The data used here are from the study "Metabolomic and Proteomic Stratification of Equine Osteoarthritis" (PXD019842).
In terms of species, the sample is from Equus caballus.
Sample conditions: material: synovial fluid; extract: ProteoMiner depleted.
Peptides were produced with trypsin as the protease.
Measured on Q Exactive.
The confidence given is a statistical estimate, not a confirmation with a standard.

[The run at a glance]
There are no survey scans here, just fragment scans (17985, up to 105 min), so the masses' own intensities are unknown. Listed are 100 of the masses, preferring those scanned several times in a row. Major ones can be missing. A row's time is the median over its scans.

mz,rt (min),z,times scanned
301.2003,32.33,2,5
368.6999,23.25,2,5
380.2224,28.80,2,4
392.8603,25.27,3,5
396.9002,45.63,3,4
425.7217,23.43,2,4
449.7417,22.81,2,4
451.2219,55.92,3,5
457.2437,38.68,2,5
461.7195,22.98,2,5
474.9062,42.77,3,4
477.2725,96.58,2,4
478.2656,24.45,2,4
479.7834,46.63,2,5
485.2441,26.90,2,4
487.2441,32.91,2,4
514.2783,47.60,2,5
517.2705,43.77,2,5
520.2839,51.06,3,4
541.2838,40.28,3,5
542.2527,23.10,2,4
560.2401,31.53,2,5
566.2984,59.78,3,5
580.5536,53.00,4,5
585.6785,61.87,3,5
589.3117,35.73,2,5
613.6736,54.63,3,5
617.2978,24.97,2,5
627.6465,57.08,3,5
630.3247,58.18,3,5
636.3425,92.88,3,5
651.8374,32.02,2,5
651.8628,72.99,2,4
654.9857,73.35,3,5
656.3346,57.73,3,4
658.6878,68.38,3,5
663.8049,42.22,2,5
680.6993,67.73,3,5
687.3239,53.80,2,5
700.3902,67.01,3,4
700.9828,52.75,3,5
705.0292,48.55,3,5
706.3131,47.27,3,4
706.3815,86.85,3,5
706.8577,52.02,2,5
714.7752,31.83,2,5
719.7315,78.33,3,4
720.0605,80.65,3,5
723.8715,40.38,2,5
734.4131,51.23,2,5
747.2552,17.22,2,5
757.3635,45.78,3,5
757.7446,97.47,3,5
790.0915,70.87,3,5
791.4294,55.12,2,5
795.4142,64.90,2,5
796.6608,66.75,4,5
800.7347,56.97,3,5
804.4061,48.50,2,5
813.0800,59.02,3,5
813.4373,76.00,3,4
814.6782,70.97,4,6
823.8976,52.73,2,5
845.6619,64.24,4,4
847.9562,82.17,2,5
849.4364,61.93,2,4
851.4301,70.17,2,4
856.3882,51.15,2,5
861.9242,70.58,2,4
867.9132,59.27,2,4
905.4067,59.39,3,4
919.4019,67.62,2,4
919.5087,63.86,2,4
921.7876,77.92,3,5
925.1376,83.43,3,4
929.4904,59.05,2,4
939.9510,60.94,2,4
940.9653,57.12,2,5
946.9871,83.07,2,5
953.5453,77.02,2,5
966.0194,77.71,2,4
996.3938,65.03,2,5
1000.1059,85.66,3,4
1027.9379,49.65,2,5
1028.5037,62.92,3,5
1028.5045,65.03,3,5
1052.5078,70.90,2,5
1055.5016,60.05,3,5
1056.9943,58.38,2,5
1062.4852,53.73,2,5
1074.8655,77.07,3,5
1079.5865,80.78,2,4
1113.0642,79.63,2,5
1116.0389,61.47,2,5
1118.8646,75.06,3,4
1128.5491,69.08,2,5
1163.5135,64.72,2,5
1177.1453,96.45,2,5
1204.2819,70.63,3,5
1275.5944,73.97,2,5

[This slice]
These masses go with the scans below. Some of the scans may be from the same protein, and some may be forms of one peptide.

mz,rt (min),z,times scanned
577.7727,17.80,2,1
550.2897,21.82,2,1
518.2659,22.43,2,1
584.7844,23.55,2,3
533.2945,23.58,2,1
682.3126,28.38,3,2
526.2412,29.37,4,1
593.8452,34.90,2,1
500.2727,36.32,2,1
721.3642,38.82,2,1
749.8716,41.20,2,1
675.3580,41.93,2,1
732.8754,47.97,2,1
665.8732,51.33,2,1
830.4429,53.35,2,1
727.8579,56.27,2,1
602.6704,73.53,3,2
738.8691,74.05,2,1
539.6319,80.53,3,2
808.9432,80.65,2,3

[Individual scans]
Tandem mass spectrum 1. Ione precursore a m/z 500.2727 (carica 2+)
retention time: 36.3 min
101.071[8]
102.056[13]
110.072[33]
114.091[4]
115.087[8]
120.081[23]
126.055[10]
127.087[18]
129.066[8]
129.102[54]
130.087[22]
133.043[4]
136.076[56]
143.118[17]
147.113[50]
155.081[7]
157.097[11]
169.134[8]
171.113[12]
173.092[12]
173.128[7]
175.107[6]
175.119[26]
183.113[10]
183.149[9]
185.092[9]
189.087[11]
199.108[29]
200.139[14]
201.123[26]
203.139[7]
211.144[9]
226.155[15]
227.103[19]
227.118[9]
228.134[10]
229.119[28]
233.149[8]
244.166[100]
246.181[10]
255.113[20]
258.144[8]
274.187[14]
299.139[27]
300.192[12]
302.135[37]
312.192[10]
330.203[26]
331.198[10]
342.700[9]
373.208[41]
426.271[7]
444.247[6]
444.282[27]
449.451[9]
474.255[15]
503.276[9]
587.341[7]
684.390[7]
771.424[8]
ID: LDSPLTPEK
Confidence: firm
Source protein: Aldehyde oxidase 1 (LOC100146833, F7CE68)
Assigned peaks:
m/z 147.113: y1+
m/z 373.208: y3+
m/z 474.255: y4+
m/z 587.341: y5+
m/z 684.390: y6+
m/z 342.700: y6++
m/z 771.424: y7+
m/z 229.119: b2+
m/z 129.102: y1-H2O+
m/z 130.087: y1-NH3+
m/z 258.144: y2-H2O+
m/z 201.123: a2+
m/z 312.192: int PLT
m/z 102.056: imm E

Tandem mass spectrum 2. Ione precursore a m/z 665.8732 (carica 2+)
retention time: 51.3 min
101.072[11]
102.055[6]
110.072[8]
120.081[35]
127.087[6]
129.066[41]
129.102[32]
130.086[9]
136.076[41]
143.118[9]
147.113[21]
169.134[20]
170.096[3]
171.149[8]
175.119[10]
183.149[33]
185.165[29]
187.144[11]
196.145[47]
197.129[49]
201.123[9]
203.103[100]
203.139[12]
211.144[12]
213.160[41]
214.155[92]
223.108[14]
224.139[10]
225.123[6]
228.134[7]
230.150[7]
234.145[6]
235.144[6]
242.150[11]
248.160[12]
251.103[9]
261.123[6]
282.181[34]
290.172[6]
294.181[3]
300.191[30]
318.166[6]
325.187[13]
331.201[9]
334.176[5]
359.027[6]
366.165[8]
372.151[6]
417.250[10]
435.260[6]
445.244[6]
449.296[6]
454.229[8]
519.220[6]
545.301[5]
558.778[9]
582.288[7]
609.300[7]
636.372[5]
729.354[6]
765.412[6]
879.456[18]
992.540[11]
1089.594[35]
ID: QIPLNEQFLTK
Confidence: firm
Source protein: Aldehyde oxidase 1 (LOC100146833, F7CE68)
Assigned peaks:
m/z 147.113: y1+
m/z 248.160: y2+
m/z 636.372: y5+
m/z 765.412: y6+
m/z 879.456: y7+
m/z 992.540: y8+
m/z 1089.594: y9+
m/z 545.301: y9++
m/z 242.150: b2+
m/z 129.102: y1-H2O+
m/z 130.086: y1-NH3+
m/z 230.150: y2-H2O+
m/z 224.139: b2-H2O+
m/z 225.123: b2-NH3+
m/z 435.260: b4-NH3+
m/z 101.072: a1+
m/z 214.155: a2+
m/z 325.187: int PLN
m/z 372.151: int NEQ
m/z 454.229: int PLNE
m/z 519.220: int NEQF
m/z 582.288: int PLNEQ
m/z 729.354: int PLNEQF
m/z 102.055: imm E
m/z 120.081: imm F

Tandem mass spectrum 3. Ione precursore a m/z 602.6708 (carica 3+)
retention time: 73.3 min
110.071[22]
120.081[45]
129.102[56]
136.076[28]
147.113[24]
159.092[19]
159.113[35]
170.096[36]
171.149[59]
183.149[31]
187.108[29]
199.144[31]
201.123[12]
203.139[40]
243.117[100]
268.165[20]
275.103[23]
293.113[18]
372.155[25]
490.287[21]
ID: not identified

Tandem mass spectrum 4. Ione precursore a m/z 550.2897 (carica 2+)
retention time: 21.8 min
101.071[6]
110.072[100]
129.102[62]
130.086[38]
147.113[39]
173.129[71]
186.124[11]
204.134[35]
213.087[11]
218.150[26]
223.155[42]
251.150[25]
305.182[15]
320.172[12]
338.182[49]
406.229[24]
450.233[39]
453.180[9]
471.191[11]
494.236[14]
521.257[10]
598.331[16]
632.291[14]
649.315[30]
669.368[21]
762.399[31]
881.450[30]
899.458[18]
ID: TVHIQDTTGK
Confidence: firm
Source protein: Fibrinogen gamma chain (FGG, F6W2Y1)
Assigned peaks:
m/z 147.113: y1+
m/z 204.134: y2+
m/z 305.182: y3+
m/z 406.229: y4+
m/z 521.257: y5+
m/z 649.315: y6+
m/z 762.399: y7+
m/z 899.458: y8+
m/z 450.233: y8++
m/z 338.182: b3+
m/z 129.102: y1-H2O+
m/z 130.086: y1-NH3+
m/z 186.124: y2-H2O+
m/z 632.291: y6-NH3+
m/z 881.450: y8-H2O+
m/z 320.172: b3-H2O+
m/z 173.129: a2+
m/z 223.155: int HI-CO
m/z 251.150: int HI
m/z 494.236: int HIQD
m/z 101.071: imm Q
m/z 110.072: imm H

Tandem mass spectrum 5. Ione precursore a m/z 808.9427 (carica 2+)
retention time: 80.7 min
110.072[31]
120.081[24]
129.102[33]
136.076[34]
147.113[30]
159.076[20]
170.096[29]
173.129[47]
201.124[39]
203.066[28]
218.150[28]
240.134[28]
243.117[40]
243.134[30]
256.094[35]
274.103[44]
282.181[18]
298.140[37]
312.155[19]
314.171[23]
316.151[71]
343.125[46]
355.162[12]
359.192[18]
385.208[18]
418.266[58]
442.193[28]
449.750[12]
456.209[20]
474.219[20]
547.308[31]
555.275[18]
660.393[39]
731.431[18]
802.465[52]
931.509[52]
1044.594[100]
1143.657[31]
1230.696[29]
ID: LSDASVLEAALESLAK
Confidence: firm
Source protein: Fetuin B (FETUB, F6RRV1)
Assigned peaks:
m/z 147.113: y1+
m/z 218.150: y2+
m/z 418.266: y4+
m/z 547.308: y5+
m/z 660.393: y6+
m/z 731.431: y7+
m/z 802.465: y8+
m/z 931.509: y9+
m/z 1044.594: y10+
m/z 1143.657: y11+
m/z 1230.696: y12+
m/z 201.124: b2+
m/z 316.151: b3+
m/z 474.219: b5+
m/z 129.102: y1-H2O+
m/z 298.140: b3-H2O+
m/z 456.209: b5-H2O+
m/z 555.275: b6-H2O+
m/z 173.129: a2+
m/z 159.076: int AS
m/z 203.066: int SD
m/z 243.134: int LE
m/z 256.094: int SDA-H2O
m/z 274.103: int SDA
m/z 314.171: int LEA
m/z 385.208: int LEAA

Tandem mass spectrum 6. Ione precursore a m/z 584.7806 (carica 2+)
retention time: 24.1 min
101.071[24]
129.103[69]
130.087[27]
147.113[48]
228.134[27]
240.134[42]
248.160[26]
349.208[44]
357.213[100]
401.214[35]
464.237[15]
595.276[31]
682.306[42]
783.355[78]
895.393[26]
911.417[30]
ID: GTVQTSMDTTK
Confidence: firm
Source protein: Perilipin-4 (PLIN4, A0A3Q2LFC7)
Assigned peaks:
m/z 147.113: y1+
m/z 248.160: y2+
m/z 349.208: y3+
m/z 464.237: y4+
m/z 595.276: y5+
m/z 682.306: y6+
m/z 783.355: y7+
m/z 911.417: y8+
m/z 129.103: y1-H2O+
m/z 130.087: y1-NH3+
m/z 240.134: b3-H2O+
m/z 228.134: int VQ
m/z 101.071: imm Q

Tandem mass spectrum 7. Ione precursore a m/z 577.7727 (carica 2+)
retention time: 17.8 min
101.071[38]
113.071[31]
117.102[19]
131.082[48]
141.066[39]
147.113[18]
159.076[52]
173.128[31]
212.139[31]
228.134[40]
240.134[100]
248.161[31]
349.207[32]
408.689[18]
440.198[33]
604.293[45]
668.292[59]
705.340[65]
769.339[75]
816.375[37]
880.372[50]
ID: GTVQTGM[Oxidation]DTTK
Confidence: firm
Source protein: Perilipin-4 (PLIN4, A0A3Q2LFC7)
Assigned peaks:
m/z 147.113: y1+
m/z 248.161: y2+
m/z 349.207: y3+
m/z 668.292: y6+
m/z 769.339: y7+
m/z 159.076: b2+
m/z 604.293: y6-CH4SO+
m/z 705.340: y7-CH4SO+
m/z 880.372: y8-NH3+
m/z 440.198: y8-H2O++
m/z 141.066: b2-H2O+
m/z 240.134: b3-H2O+
m/z 131.082: a2+
m/z 228.134: int VQ
m/z 101.071: imm Q

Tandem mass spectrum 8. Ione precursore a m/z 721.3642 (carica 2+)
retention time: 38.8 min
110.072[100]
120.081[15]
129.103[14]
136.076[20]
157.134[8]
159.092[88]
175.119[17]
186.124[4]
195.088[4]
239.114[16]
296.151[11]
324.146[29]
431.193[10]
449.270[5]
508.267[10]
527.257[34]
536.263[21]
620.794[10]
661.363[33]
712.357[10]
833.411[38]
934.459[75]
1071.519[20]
ID: ALWHTGDTASQVR
Confidence: good
Source protein: Cartilage oligomeric matrix protein (COMP, F6U3D3)
Assigned peaks:
m/z 175.119: y1+
m/z 661.363: y6+
m/z 833.411: y8+
m/z 934.459: y9+
m/z 1071.519: y10+
m/z 536.263: y10++
m/z 508.267: b4+
m/z 527.257: y10-H2O++
m/z 620.794: y11-NH3++
m/z 157.134: a2+
m/z 712.357: precursor-H2O++
m/z 239.114: int HT
m/z 296.151: int WH-CO
m/z 324.146: int WH
m/z 110.072: imm H
m/z 159.092: imm W

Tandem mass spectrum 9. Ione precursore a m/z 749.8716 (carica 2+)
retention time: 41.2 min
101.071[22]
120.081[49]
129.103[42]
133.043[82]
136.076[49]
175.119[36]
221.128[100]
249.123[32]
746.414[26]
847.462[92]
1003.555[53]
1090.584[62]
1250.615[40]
ID: TFC[Carbamidomethyl]SGVTSTVNVAR
Confidence: good
Source protein: Perilipin-4 (PLIN4, A0A3Q2LFC7)
Assigned peaks:
m/z 175.119: y1+
m/z 746.414: y7+
m/z 847.462: y8+
m/z 1003.555: y10+
m/z 1090.584: y11+
m/z 1250.615: y12+
m/z 249.123: b2+
m/z 221.128: a2+
m/z 120.081: imm F
m/z 133.043: imm C(cam)

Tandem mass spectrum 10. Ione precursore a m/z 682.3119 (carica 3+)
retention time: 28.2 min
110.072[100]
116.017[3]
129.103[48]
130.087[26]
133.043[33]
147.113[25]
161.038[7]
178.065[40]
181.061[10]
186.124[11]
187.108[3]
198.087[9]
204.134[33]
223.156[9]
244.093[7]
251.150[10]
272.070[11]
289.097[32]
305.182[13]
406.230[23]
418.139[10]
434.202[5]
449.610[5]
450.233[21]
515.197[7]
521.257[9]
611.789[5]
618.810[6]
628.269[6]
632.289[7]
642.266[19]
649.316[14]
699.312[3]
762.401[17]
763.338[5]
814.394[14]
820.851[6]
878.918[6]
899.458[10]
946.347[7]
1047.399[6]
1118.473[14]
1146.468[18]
Compared with scan 4, the neutral mass is about 945.35 Da heavier. Recurring here: that scan's y2+, y3+, y4+, y5+, y6+, y7+, y8+ and y8++.
ID: C[Carbamidomethyl]QEPC[Carbamidomethyl]RDTVHIQDTTGK
Confidence: firm
Source protein: Fibrinogen gamma chain (FGG, F6W2Y1)
Assigned peaks:
m/z 147.113: y1+
m/z 204.134: y2+
m/z 305.182: y3+
m/z 406.230: y4+
m/z 521.257: y5+
m/z 649.316: y6+
m/z 762.401: y7+
m/z 899.458: y8+
m/z 450.233: y8++
m/z 814.394: y14++
m/z 878.918: y15++
m/z 289.097: b2+
m/z 418.139: b3+
m/z 515.197: b4+
m/z 946.347: b7+
m/z 1047.399: b8+
m/z 1146.468: b9+
m/z 642.266: b10++
m/z 129.103: y1-H2O+
m/z 130.087: y1-NH3+
m/z 186.124: y2-H2O+
m/z 187.108: y2-NH3+
m/z 632.289: y6-NH3+
m/z 272.070: b2-NH3+
m/z 133.043: a1+
m/z 1118.473: a9+
m/z 223.156: int HI-CO
m/z 244.093: int QD
m/z 251.150: int HI
m/z 110.072: imm H

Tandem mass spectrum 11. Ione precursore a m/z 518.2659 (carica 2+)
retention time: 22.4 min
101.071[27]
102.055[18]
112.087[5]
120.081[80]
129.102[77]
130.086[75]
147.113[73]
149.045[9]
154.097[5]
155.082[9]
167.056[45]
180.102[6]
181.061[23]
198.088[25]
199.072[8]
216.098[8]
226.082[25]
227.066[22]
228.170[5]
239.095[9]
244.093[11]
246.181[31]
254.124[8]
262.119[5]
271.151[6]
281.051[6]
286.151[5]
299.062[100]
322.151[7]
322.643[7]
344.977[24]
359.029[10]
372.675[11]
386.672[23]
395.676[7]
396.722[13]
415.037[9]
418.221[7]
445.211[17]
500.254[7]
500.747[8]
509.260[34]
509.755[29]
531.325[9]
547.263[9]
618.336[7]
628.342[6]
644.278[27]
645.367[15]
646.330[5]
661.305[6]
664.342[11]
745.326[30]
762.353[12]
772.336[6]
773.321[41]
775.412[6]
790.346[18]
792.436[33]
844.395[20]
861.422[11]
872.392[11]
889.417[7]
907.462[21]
ID: QDFNREVK
Confidence: firm
Source protein: Prothrombin (F2, F7BFJ1)
Assigned peaks:
m/z 147.113: y1+
m/z 246.181: y2+
m/z 531.325: y4+
m/z 645.367: y5+
m/z 792.436: y6+
m/z 396.722: y6++
m/z 907.462: y7+
m/z 244.093: b2+
m/z 661.305: b5+
m/z 790.346: b6+
m/z 395.676: b6++
m/z 889.417: b7+
m/z 445.211: b7++
m/z 129.102: y1-H2O+
m/z 130.086: y1-NH3+
m/z 228.170: y2-H2O+
m/z 628.342: y5-NH3+
m/z 775.412: y6-NH3+
m/z 226.082: b2-H2O+
m/z 227.066: b2-NH3+
m/z 644.278: b5-NH3+
m/z 322.151: b5-H2O++
m/z 322.643: b5-NH3++
m/z 772.336: b6-H2O+
m/z 773.321: b6-NH3+
m/z 386.672: b6-H2O++
m/z 872.392: b7-NH3+
m/z 101.071: a1+
m/z 216.098: a2+
m/z 762.353: a6+
m/z 861.422: a7+
m/z 509.260: precursor-H2O++
m/z 509.755: precursor-NH3++
m/z 262.119: int FN
m/z 271.151: int NR
m/z 286.151: int RE
m/z 418.221: int FNR
m/z 547.263: int FNRE
m/z 102.055: imm E
m/z 112.087: imm R-NH3
m/z 120.081: imm F

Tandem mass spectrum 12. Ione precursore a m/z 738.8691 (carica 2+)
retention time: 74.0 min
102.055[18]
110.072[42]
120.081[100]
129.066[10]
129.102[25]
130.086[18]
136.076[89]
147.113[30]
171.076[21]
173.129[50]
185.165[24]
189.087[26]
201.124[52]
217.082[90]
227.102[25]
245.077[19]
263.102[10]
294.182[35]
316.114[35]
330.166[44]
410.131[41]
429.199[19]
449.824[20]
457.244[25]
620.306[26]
ID: TDIVDEAIYYFK
Confidence: firm
Source protein: Actin-related protein 2/3 complex subunit 3 (ARPC3, F6WE31)
Assigned peaks:
m/z 147.113: y1+
m/z 294.182: y2+
m/z 457.244: y3+
m/z 620.306: y4+
m/z 217.082: b2+
m/z 330.166: b3+
m/z 129.102: y1-H2O+
m/z 130.086: y1-NH3+
m/z 189.087: a2+
m/z 245.077: int DE
m/z 316.114: int DEA
m/z 429.199: int DEAI
m/z 102.055: imm E
m/z 120.081: imm F
m/z 136.076: imm Y

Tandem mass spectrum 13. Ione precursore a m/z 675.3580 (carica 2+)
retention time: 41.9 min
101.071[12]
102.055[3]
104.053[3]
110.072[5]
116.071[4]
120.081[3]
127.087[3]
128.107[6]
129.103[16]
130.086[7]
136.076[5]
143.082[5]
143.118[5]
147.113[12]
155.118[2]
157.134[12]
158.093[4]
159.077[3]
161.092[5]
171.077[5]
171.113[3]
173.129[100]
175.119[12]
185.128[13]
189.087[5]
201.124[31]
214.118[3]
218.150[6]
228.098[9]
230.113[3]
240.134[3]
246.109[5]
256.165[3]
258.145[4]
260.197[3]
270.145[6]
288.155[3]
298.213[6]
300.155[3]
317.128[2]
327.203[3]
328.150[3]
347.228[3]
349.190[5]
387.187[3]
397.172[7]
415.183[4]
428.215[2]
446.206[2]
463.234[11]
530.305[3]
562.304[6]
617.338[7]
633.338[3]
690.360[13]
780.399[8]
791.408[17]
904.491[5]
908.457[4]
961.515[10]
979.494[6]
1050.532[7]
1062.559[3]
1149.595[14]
ID: TVSTGLTGAVNMAK
Confidence: firm
Source protein: Perilipin-4 (PLIN4, A0A3Q2LFC7)
Assigned peaks:
m/z 147.113: y1+
m/z 218.150: y2+
m/z 349.190: y3+
m/z 463.234: y4+
m/z 562.304: y5+
m/z 633.338: y6+
m/z 690.360: y7+
m/z 791.408: y8+
m/z 904.491: y9+
m/z 961.515: y10+
m/z 1062.559: y11+
m/z 1149.595: y12+
m/z 201.124: b2+
m/z 288.155: b3+
m/z 129.103: y1-H2O+
m/z 130.086: y1-NH3+
m/z 446.206: y4-NH3+
m/z 270.145: b3-H2O+
m/z 428.215: b5-H2O+
m/z 173.129: a2+
m/z 143.118: int GL-CO
m/z 159.077: int TG
m/z 161.092: int ST-CO
m/z 171.077: int ST-H2O
m/z 171.113: int GL
m/z 189.087: int ST
m/z 214.118: int VN
m/z 228.098: int STG-H2O
m/z 230.113: int TGA
m/z 246.109: int STG
m/z 317.128: int NMA
m/z 104.053: imm M

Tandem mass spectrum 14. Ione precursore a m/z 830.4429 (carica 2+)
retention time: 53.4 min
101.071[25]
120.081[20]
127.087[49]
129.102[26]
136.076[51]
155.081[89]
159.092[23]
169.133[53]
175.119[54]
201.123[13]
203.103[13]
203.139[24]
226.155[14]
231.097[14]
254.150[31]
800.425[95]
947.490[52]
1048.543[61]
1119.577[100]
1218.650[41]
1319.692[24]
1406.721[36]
ID: GPVSTVATFPEGATLGR
Confidence: firm
Source protein: Perilipin-4 (PLIN4, A0A3Q2LFC7)
Assigned peaks:
m/z 175.119: y1+
m/z 800.425: y8+
m/z 947.490: y9+
m/z 1048.543: y10+
m/z 1119.577: y11+
m/z 1218.650: y12+
m/z 1319.692: y13+
m/z 1406.721: y14+
m/z 155.081: b2+
m/z 254.150: b3+
m/z 127.087: a2+
m/z 226.155: a3+
m/z 201.123: int TV
m/z 120.081: imm F

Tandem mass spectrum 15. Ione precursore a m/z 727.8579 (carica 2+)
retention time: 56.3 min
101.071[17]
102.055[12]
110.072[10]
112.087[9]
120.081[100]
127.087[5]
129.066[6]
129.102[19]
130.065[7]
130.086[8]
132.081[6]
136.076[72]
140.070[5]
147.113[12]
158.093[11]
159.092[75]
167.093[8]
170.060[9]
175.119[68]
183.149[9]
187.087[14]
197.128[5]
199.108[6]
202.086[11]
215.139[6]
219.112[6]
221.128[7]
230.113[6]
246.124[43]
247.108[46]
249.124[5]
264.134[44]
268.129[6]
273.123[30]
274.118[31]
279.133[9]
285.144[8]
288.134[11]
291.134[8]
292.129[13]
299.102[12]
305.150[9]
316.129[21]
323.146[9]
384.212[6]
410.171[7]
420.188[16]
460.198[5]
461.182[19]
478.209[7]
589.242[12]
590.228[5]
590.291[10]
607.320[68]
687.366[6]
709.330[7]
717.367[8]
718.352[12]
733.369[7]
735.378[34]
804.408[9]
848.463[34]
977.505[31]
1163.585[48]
ID: QYWEIQPSTFR
Confidence: firm
Source protein: Decorin (DCN, O46542)
Assigned peaks:
m/z 175.119: y1+
m/z 607.320: y5+
m/z 735.378: y6+
m/z 848.463: y7+
m/z 977.505: y8+
m/z 1163.585: y9+
m/z 292.129: b2+
m/z 478.209: b3+
m/z 158.093: y1-NH3+
m/z 590.291: y5-NH3+
m/z 717.367: y6-H2O+
m/z 718.352: y6-NH3+
m/z 274.118: b2-H2O+
m/z 460.198: b3-H2O+
m/z 461.182: b3-NH3+
m/z 589.242: b4-H2O+
m/z 590.228: b4-NH3+
m/z 101.071: a1+
m/z 264.134: a2+
m/z 221.128: int TF-CO
m/z 249.124: int TF
m/z 288.134: int WE-CO
m/z 316.129: int WE
m/z 102.055: imm E
m/z 112.087: imm R-NH3
m/z 120.081: imm F
m/z 136.076: imm Y
m/z 159.092: imm W

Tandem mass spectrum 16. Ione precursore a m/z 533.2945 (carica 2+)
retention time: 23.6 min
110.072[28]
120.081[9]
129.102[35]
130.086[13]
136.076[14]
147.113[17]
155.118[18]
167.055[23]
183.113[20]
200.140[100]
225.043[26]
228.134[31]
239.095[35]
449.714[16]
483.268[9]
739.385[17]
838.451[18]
ID: NLVANAHGAAK
Confidence: good
Source protein: Perilipin-4 (PLIN4, A0A3Q2LFC7)
Assigned peaks:
m/z 147.113: y1+
m/z 483.268: y5+
m/z 739.385: y8+
m/z 838.451: y9+
m/z 228.134: b2+
m/z 129.102: y1-H2O+
m/z 130.086: y1-NH3+
m/z 200.140: a2+
m/z 110.072: imm H

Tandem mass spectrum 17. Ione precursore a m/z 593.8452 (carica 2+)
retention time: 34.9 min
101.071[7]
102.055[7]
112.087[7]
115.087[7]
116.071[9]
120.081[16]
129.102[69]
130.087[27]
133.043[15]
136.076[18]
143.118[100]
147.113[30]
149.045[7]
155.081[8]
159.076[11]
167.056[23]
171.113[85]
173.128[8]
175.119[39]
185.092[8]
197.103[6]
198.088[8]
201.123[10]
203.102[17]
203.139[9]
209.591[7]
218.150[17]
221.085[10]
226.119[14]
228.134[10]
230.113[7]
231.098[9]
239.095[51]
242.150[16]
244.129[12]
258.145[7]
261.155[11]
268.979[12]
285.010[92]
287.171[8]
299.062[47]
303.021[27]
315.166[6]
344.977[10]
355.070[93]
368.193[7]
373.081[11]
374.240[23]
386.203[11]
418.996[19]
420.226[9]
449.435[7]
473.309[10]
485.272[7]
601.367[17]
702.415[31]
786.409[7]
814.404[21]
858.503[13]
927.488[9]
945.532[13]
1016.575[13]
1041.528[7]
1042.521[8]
ID: AVASGVTGAVGVAK
Confidence: firm
Source protein: Perilipin-4 (PLIN4, A0A3Q2LFC7)
Assigned peaks:
m/z 147.113: y1+
m/z 218.150: y2+
m/z 374.240: y4+
m/z 473.309: y5+
m/z 601.367: y7+
m/z 702.415: y8+
m/z 858.503: y10+
m/z 945.532: y11+
m/z 1016.575: y12+
m/z 171.113: b2+
m/z 242.150: b3+
m/z 386.203: b5+
m/z 485.272: b6+
m/z 129.102: y1-H2O+
m/z 130.087: y1-NH3+
m/z 201.123: y2-NH3+
m/z 368.193: b5-H2O+
m/z 143.118: a2+
m/z 226.119: int SGV-H2O
m/z 228.134: int GAV
m/z 230.113: int TGA
m/z 244.129: int SGV
m/z 258.145: int VAS
m/z 315.166: int VASG

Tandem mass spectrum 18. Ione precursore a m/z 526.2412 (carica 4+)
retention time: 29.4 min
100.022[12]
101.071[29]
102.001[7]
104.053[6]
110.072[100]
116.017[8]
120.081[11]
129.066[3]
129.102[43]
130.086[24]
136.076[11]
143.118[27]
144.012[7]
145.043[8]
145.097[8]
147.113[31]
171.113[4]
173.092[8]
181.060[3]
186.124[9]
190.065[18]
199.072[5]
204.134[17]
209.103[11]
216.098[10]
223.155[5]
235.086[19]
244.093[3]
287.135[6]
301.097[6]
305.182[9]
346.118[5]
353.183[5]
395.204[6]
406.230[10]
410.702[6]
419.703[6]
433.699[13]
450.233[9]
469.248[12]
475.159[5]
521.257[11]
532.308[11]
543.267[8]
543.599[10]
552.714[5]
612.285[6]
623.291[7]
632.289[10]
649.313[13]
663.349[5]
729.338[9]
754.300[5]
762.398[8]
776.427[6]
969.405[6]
Against scan 10, this peptide measures about 57.02 Da heavier. Recurring here: scan 10's y1+, y2+, y3+, y4+, y5+, y6+, y7+ and y8++. Shifted by that mass: scan 10's b2+ to 346.118, b3+ to 475.159.
ID: [Carbamidomethyl]-C[Carbamidomethyl]QEPC[Carbamidomethyl]RDTVHIQDTTGK
Confidence: fair
Source protein: Fibrinogen gamma chain (FGG, F6W2Y1), if the peptide is right
Assigned peaks:
m/z 147.113: y1+
m/z 204.134: y2+
m/z 305.182: y3+
m/z 406.230: y4+
m/z 521.257: y5+
m/z 649.313: y6+
m/z 762.398: y7+
m/z 450.233: y8++
m/z 543.267: y14+++
m/z 346.118: b2+
m/z 475.159: b3+
m/z 552.714: b8++
m/z 129.102: y1-H2O+
m/z 130.086: y1-NH3+
m/z 186.124: y2-H2O+
m/z 632.289: y6-NH3+
m/z 190.065: a1+
m/z 216.098: int QD-CO
m/z 244.093: int QD
m/z 729.338: int PC[Carbamidomethyl]RDTV
m/z 101.071: imm Q
m/z 110.072: imm H
m/z 543.599: y14+++ iso1

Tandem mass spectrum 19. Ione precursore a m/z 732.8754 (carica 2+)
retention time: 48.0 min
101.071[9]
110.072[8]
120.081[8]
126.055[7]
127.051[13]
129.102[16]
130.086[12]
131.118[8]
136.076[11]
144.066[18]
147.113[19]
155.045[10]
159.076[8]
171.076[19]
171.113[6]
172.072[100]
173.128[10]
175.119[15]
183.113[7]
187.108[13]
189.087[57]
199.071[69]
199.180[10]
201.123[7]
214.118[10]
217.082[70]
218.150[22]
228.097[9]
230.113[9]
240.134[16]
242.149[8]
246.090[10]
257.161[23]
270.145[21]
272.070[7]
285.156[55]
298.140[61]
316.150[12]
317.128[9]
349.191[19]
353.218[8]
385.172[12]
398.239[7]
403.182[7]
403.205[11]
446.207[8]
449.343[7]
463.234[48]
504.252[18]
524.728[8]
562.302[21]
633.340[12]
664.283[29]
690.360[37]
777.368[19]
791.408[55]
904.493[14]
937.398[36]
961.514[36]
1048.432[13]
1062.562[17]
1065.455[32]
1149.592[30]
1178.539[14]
Against scan 13, this peptide measures about 115.03 Da heavier. Shared peaks include scan 13's y5+, y6+, y7+, y8+, y9+, y10+, y11+ and y12+. Shifted by that mass: scan 13's b2+ to 316.150 (b3+ here), b3+ to 403.182 (b4+ here).
ID: DTVSTGLTGAVNMAK
Confidence: firm
Source protein: Perilipin-4 (PLIN4, A0A3Q2LFC7)
Assigned peaks:
m/z 147.113: y1+
m/z 218.150: y2+
m/z 349.191: y3+
m/z 463.234: y4+
m/z 562.302: y5+
m/z 633.340: y6+
m/z 690.360: y7+
m/z 791.408: y8+
m/z 904.493: y9+
m/z 961.514: y10+
m/z 1062.562: y11+
m/z 1149.592: y12+
m/z 217.082: b2+
m/z 316.150: b3+
m/z 403.182: b4+
m/z 129.102: y1-H2O+
m/z 130.086: y1-NH3+
m/z 201.123: y2-NH3+
m/z 446.207: y4-NH3+
m/z 199.071: b2-H2O+
m/z 298.140: b3-H2O+
m/z 385.172: b4-H2O+
m/z 189.087: a2+
m/z 159.076: int TG
m/z 171.113: int GL
m/z 187.108: int VS
m/z 214.118: int VN
m/z 230.113: int TGA
m/z 246.090: int NM
m/z 317.128: int NMA
Apparently also in the isolation window: GNLLQC[Carbamidomethyl]IC[Carbamidomethyl]TGNGR (2+, m/z 731.85): b2+ 172.072, y1+ 175.119, b3+ 285.156, b4+ 398.239, y4+ 403.205, y5+ 504.252, y6+ 664.283, y7+ 777.368, y8+ 937.398, y9+ 1065.455, y10+ 1178.539

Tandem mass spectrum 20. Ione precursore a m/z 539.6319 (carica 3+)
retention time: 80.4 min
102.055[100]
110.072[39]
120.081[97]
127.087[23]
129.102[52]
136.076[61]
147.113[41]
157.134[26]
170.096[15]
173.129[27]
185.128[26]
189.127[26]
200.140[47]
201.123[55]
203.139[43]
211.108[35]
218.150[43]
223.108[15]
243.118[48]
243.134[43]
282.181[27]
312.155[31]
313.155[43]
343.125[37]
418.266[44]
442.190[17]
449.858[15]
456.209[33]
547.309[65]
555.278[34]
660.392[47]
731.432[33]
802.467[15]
The same neutral mass as scan 5, at another charge and at about the same time. The peaks in common include scan 5's b2+, y1+, y2+, y4+, y5+, y6+, y7+ and y8+.
ID: LSDASVLEAALESLAK
Confidence: firm
Source protein: Fetuin B (FETUB, F6RRV1)
Assigned peaks:
m/z 147.113: y1+
m/z 218.150: y2+
m/z 418.266: y4+
m/z 547.309: y5+
m/z 660.392: y6+
m/z 731.432: y7+
m/z 802.467: y8+
m/z 201.123: b2+
m/z 129.102: y1-H2O+
m/z 200.140: y2-H2O+
m/z 456.209: b5-H2O+
m/z 555.278: b6-H2O+
m/z 173.129: a2+
m/z 102.055: imm E

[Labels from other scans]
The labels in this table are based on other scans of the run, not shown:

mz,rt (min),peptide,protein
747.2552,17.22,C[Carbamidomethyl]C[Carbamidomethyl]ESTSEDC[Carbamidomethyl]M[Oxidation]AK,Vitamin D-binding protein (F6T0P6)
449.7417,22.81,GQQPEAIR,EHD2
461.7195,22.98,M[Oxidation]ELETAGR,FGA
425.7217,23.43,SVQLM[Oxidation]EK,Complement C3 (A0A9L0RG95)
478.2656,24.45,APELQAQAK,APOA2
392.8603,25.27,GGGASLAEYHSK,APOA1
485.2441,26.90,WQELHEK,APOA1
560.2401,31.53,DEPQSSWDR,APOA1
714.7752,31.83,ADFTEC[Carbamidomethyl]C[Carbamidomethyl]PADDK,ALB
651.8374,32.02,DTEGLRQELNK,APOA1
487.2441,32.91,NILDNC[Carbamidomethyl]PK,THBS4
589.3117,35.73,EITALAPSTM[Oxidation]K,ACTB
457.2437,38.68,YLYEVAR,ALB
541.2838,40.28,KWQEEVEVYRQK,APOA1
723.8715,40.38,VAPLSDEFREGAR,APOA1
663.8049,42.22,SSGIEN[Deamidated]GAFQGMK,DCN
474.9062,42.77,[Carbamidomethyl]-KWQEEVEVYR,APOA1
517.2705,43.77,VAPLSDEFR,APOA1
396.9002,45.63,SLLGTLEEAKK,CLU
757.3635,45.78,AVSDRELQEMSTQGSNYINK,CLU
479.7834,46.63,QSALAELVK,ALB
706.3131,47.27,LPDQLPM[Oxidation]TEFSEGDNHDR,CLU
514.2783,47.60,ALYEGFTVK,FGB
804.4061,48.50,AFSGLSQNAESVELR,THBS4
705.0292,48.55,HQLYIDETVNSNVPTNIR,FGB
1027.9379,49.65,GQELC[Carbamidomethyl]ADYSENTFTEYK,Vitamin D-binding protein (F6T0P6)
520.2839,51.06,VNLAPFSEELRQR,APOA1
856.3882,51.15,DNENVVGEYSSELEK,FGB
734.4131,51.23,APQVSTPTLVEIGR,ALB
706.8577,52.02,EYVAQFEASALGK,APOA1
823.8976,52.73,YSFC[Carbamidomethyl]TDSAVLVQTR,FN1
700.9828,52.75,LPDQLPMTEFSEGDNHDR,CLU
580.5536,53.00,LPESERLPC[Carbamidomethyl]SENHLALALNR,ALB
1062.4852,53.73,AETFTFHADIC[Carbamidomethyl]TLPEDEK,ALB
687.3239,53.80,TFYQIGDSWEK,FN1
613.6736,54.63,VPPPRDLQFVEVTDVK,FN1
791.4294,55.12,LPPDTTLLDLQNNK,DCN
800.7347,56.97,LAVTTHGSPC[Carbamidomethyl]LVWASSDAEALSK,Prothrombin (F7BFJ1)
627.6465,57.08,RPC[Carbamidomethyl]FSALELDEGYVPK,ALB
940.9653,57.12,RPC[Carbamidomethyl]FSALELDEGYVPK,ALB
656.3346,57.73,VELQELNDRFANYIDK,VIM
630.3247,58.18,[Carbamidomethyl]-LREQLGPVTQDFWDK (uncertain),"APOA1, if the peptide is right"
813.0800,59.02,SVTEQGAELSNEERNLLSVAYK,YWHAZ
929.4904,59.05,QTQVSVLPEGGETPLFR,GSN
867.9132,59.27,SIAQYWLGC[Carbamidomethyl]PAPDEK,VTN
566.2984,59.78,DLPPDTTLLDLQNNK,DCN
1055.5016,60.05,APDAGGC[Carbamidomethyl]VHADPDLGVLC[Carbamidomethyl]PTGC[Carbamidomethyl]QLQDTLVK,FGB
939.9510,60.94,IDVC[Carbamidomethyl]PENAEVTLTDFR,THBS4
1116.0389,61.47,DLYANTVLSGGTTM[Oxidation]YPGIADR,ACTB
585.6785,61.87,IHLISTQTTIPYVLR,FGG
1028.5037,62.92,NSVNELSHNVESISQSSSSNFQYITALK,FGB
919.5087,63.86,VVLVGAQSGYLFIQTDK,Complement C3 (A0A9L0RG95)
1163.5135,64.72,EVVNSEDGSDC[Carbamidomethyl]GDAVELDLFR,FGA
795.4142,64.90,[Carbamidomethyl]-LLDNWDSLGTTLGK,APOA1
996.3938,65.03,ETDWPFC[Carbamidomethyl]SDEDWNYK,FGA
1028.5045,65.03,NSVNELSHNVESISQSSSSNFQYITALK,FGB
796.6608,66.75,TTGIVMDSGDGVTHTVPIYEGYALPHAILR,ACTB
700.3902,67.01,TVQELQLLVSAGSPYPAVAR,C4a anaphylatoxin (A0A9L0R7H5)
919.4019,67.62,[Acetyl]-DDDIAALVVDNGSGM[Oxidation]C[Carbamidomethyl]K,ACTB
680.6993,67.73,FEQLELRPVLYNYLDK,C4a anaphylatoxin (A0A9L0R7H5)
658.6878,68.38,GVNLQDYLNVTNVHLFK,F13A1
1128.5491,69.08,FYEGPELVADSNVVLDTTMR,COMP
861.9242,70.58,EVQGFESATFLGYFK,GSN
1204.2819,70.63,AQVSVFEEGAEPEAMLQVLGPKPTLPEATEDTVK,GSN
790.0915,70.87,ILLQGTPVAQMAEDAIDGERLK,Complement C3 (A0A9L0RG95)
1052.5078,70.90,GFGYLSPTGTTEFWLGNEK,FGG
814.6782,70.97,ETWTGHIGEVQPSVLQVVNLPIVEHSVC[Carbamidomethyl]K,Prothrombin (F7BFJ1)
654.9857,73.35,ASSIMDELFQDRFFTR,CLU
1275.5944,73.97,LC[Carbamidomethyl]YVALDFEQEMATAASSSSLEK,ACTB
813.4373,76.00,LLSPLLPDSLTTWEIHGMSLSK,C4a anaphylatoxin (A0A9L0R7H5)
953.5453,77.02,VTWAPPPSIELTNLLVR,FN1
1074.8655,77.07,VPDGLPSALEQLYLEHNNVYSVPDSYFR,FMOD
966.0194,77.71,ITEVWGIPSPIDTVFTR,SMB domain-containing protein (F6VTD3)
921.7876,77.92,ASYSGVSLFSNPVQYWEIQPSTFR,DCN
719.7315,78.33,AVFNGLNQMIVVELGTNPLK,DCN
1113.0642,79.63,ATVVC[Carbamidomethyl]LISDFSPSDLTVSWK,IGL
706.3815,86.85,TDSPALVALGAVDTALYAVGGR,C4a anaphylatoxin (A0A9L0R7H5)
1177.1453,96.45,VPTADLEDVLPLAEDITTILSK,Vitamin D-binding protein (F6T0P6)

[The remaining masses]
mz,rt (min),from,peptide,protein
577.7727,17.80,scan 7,GTVQTGM[Oxidation]DTTK,PLIN4
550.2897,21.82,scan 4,TVHIQDTTGK,FGG
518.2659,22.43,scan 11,QDFNREVK,Prothrombin (F7BFJ1)
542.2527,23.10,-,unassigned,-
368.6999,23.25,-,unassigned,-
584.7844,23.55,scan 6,GTVQTSMDTTK,PLIN4
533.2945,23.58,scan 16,NLVANAHGAAK,PLIN4
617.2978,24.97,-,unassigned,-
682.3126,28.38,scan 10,C[Carbamidomethyl]QEPC[Carbamidomethyl]RDTVHIQDTTGK,FGG
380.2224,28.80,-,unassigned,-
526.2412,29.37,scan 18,[Carbamidomethyl]-C[Carbamidomethyl]QEPC[Carbamidomethyl]RDTVHIQDTTGK (uncertain),"FGG, if the peptide is right"
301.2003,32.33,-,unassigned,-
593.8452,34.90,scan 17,AVASGVTGAVGVAK,PLIN4
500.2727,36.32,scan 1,LDSPLTPEK,Aldehyde oxidase 1 (F7CE68)
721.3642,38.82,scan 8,ALWHTGDTASQVR,COMP
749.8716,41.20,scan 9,TFC[Carbamidomethyl]SGVTSTVNVAR,PLIN4
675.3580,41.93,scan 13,TVSTGLTGAVNMAK,PLIN4
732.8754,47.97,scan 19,DTVSTGLTGAVNMAK,PLIN4
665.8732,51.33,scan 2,QIPLNEQFLTK,Aldehyde oxidase 1 (F7CE68)
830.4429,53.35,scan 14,GPVSTVATFPEGATLGR,PLIN4
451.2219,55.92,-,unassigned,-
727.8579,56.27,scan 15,QYWEIQPSTFR,DCN
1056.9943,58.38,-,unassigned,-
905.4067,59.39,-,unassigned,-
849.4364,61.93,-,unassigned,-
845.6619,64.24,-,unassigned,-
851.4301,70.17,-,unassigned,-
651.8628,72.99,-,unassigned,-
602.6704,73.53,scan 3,unassigned,-
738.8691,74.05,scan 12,TDIVDEAIYYFK,ARPC3
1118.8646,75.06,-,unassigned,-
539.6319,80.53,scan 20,LSDASVLEAALESLAK,FETUB
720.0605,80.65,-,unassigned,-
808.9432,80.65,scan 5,LSDASVLEAALESLAK,FETUB
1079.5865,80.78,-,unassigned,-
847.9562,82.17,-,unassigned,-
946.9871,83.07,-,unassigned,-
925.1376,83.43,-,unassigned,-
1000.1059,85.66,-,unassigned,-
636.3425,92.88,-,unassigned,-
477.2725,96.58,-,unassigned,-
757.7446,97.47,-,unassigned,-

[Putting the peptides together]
- Scans 1 and 2: 2 peptides of Aldehyde oxidase 1 (LOC100146833, F7CE68). These scans cover residues 447-457 and 1348-1356 of its 1384 residues.
- Scans 4 and 10: 2 peptides of Fibrinogen gamma chain (FGG, F6W2Y1). These scans cover residues 161-177 of its 444 residues. Scan 18 may belong here too.
- Scans 6, 7, 9, 13, 14, 16, 17 and 19: 8 peptides of Perilipin-4 (PLIN4, A0A3Q2LFC7). These scans cover residues 33-43, 137-150, 184-194, 202-216, 382-392, 1028-1041 and 1147-1163 of its 1405 residues.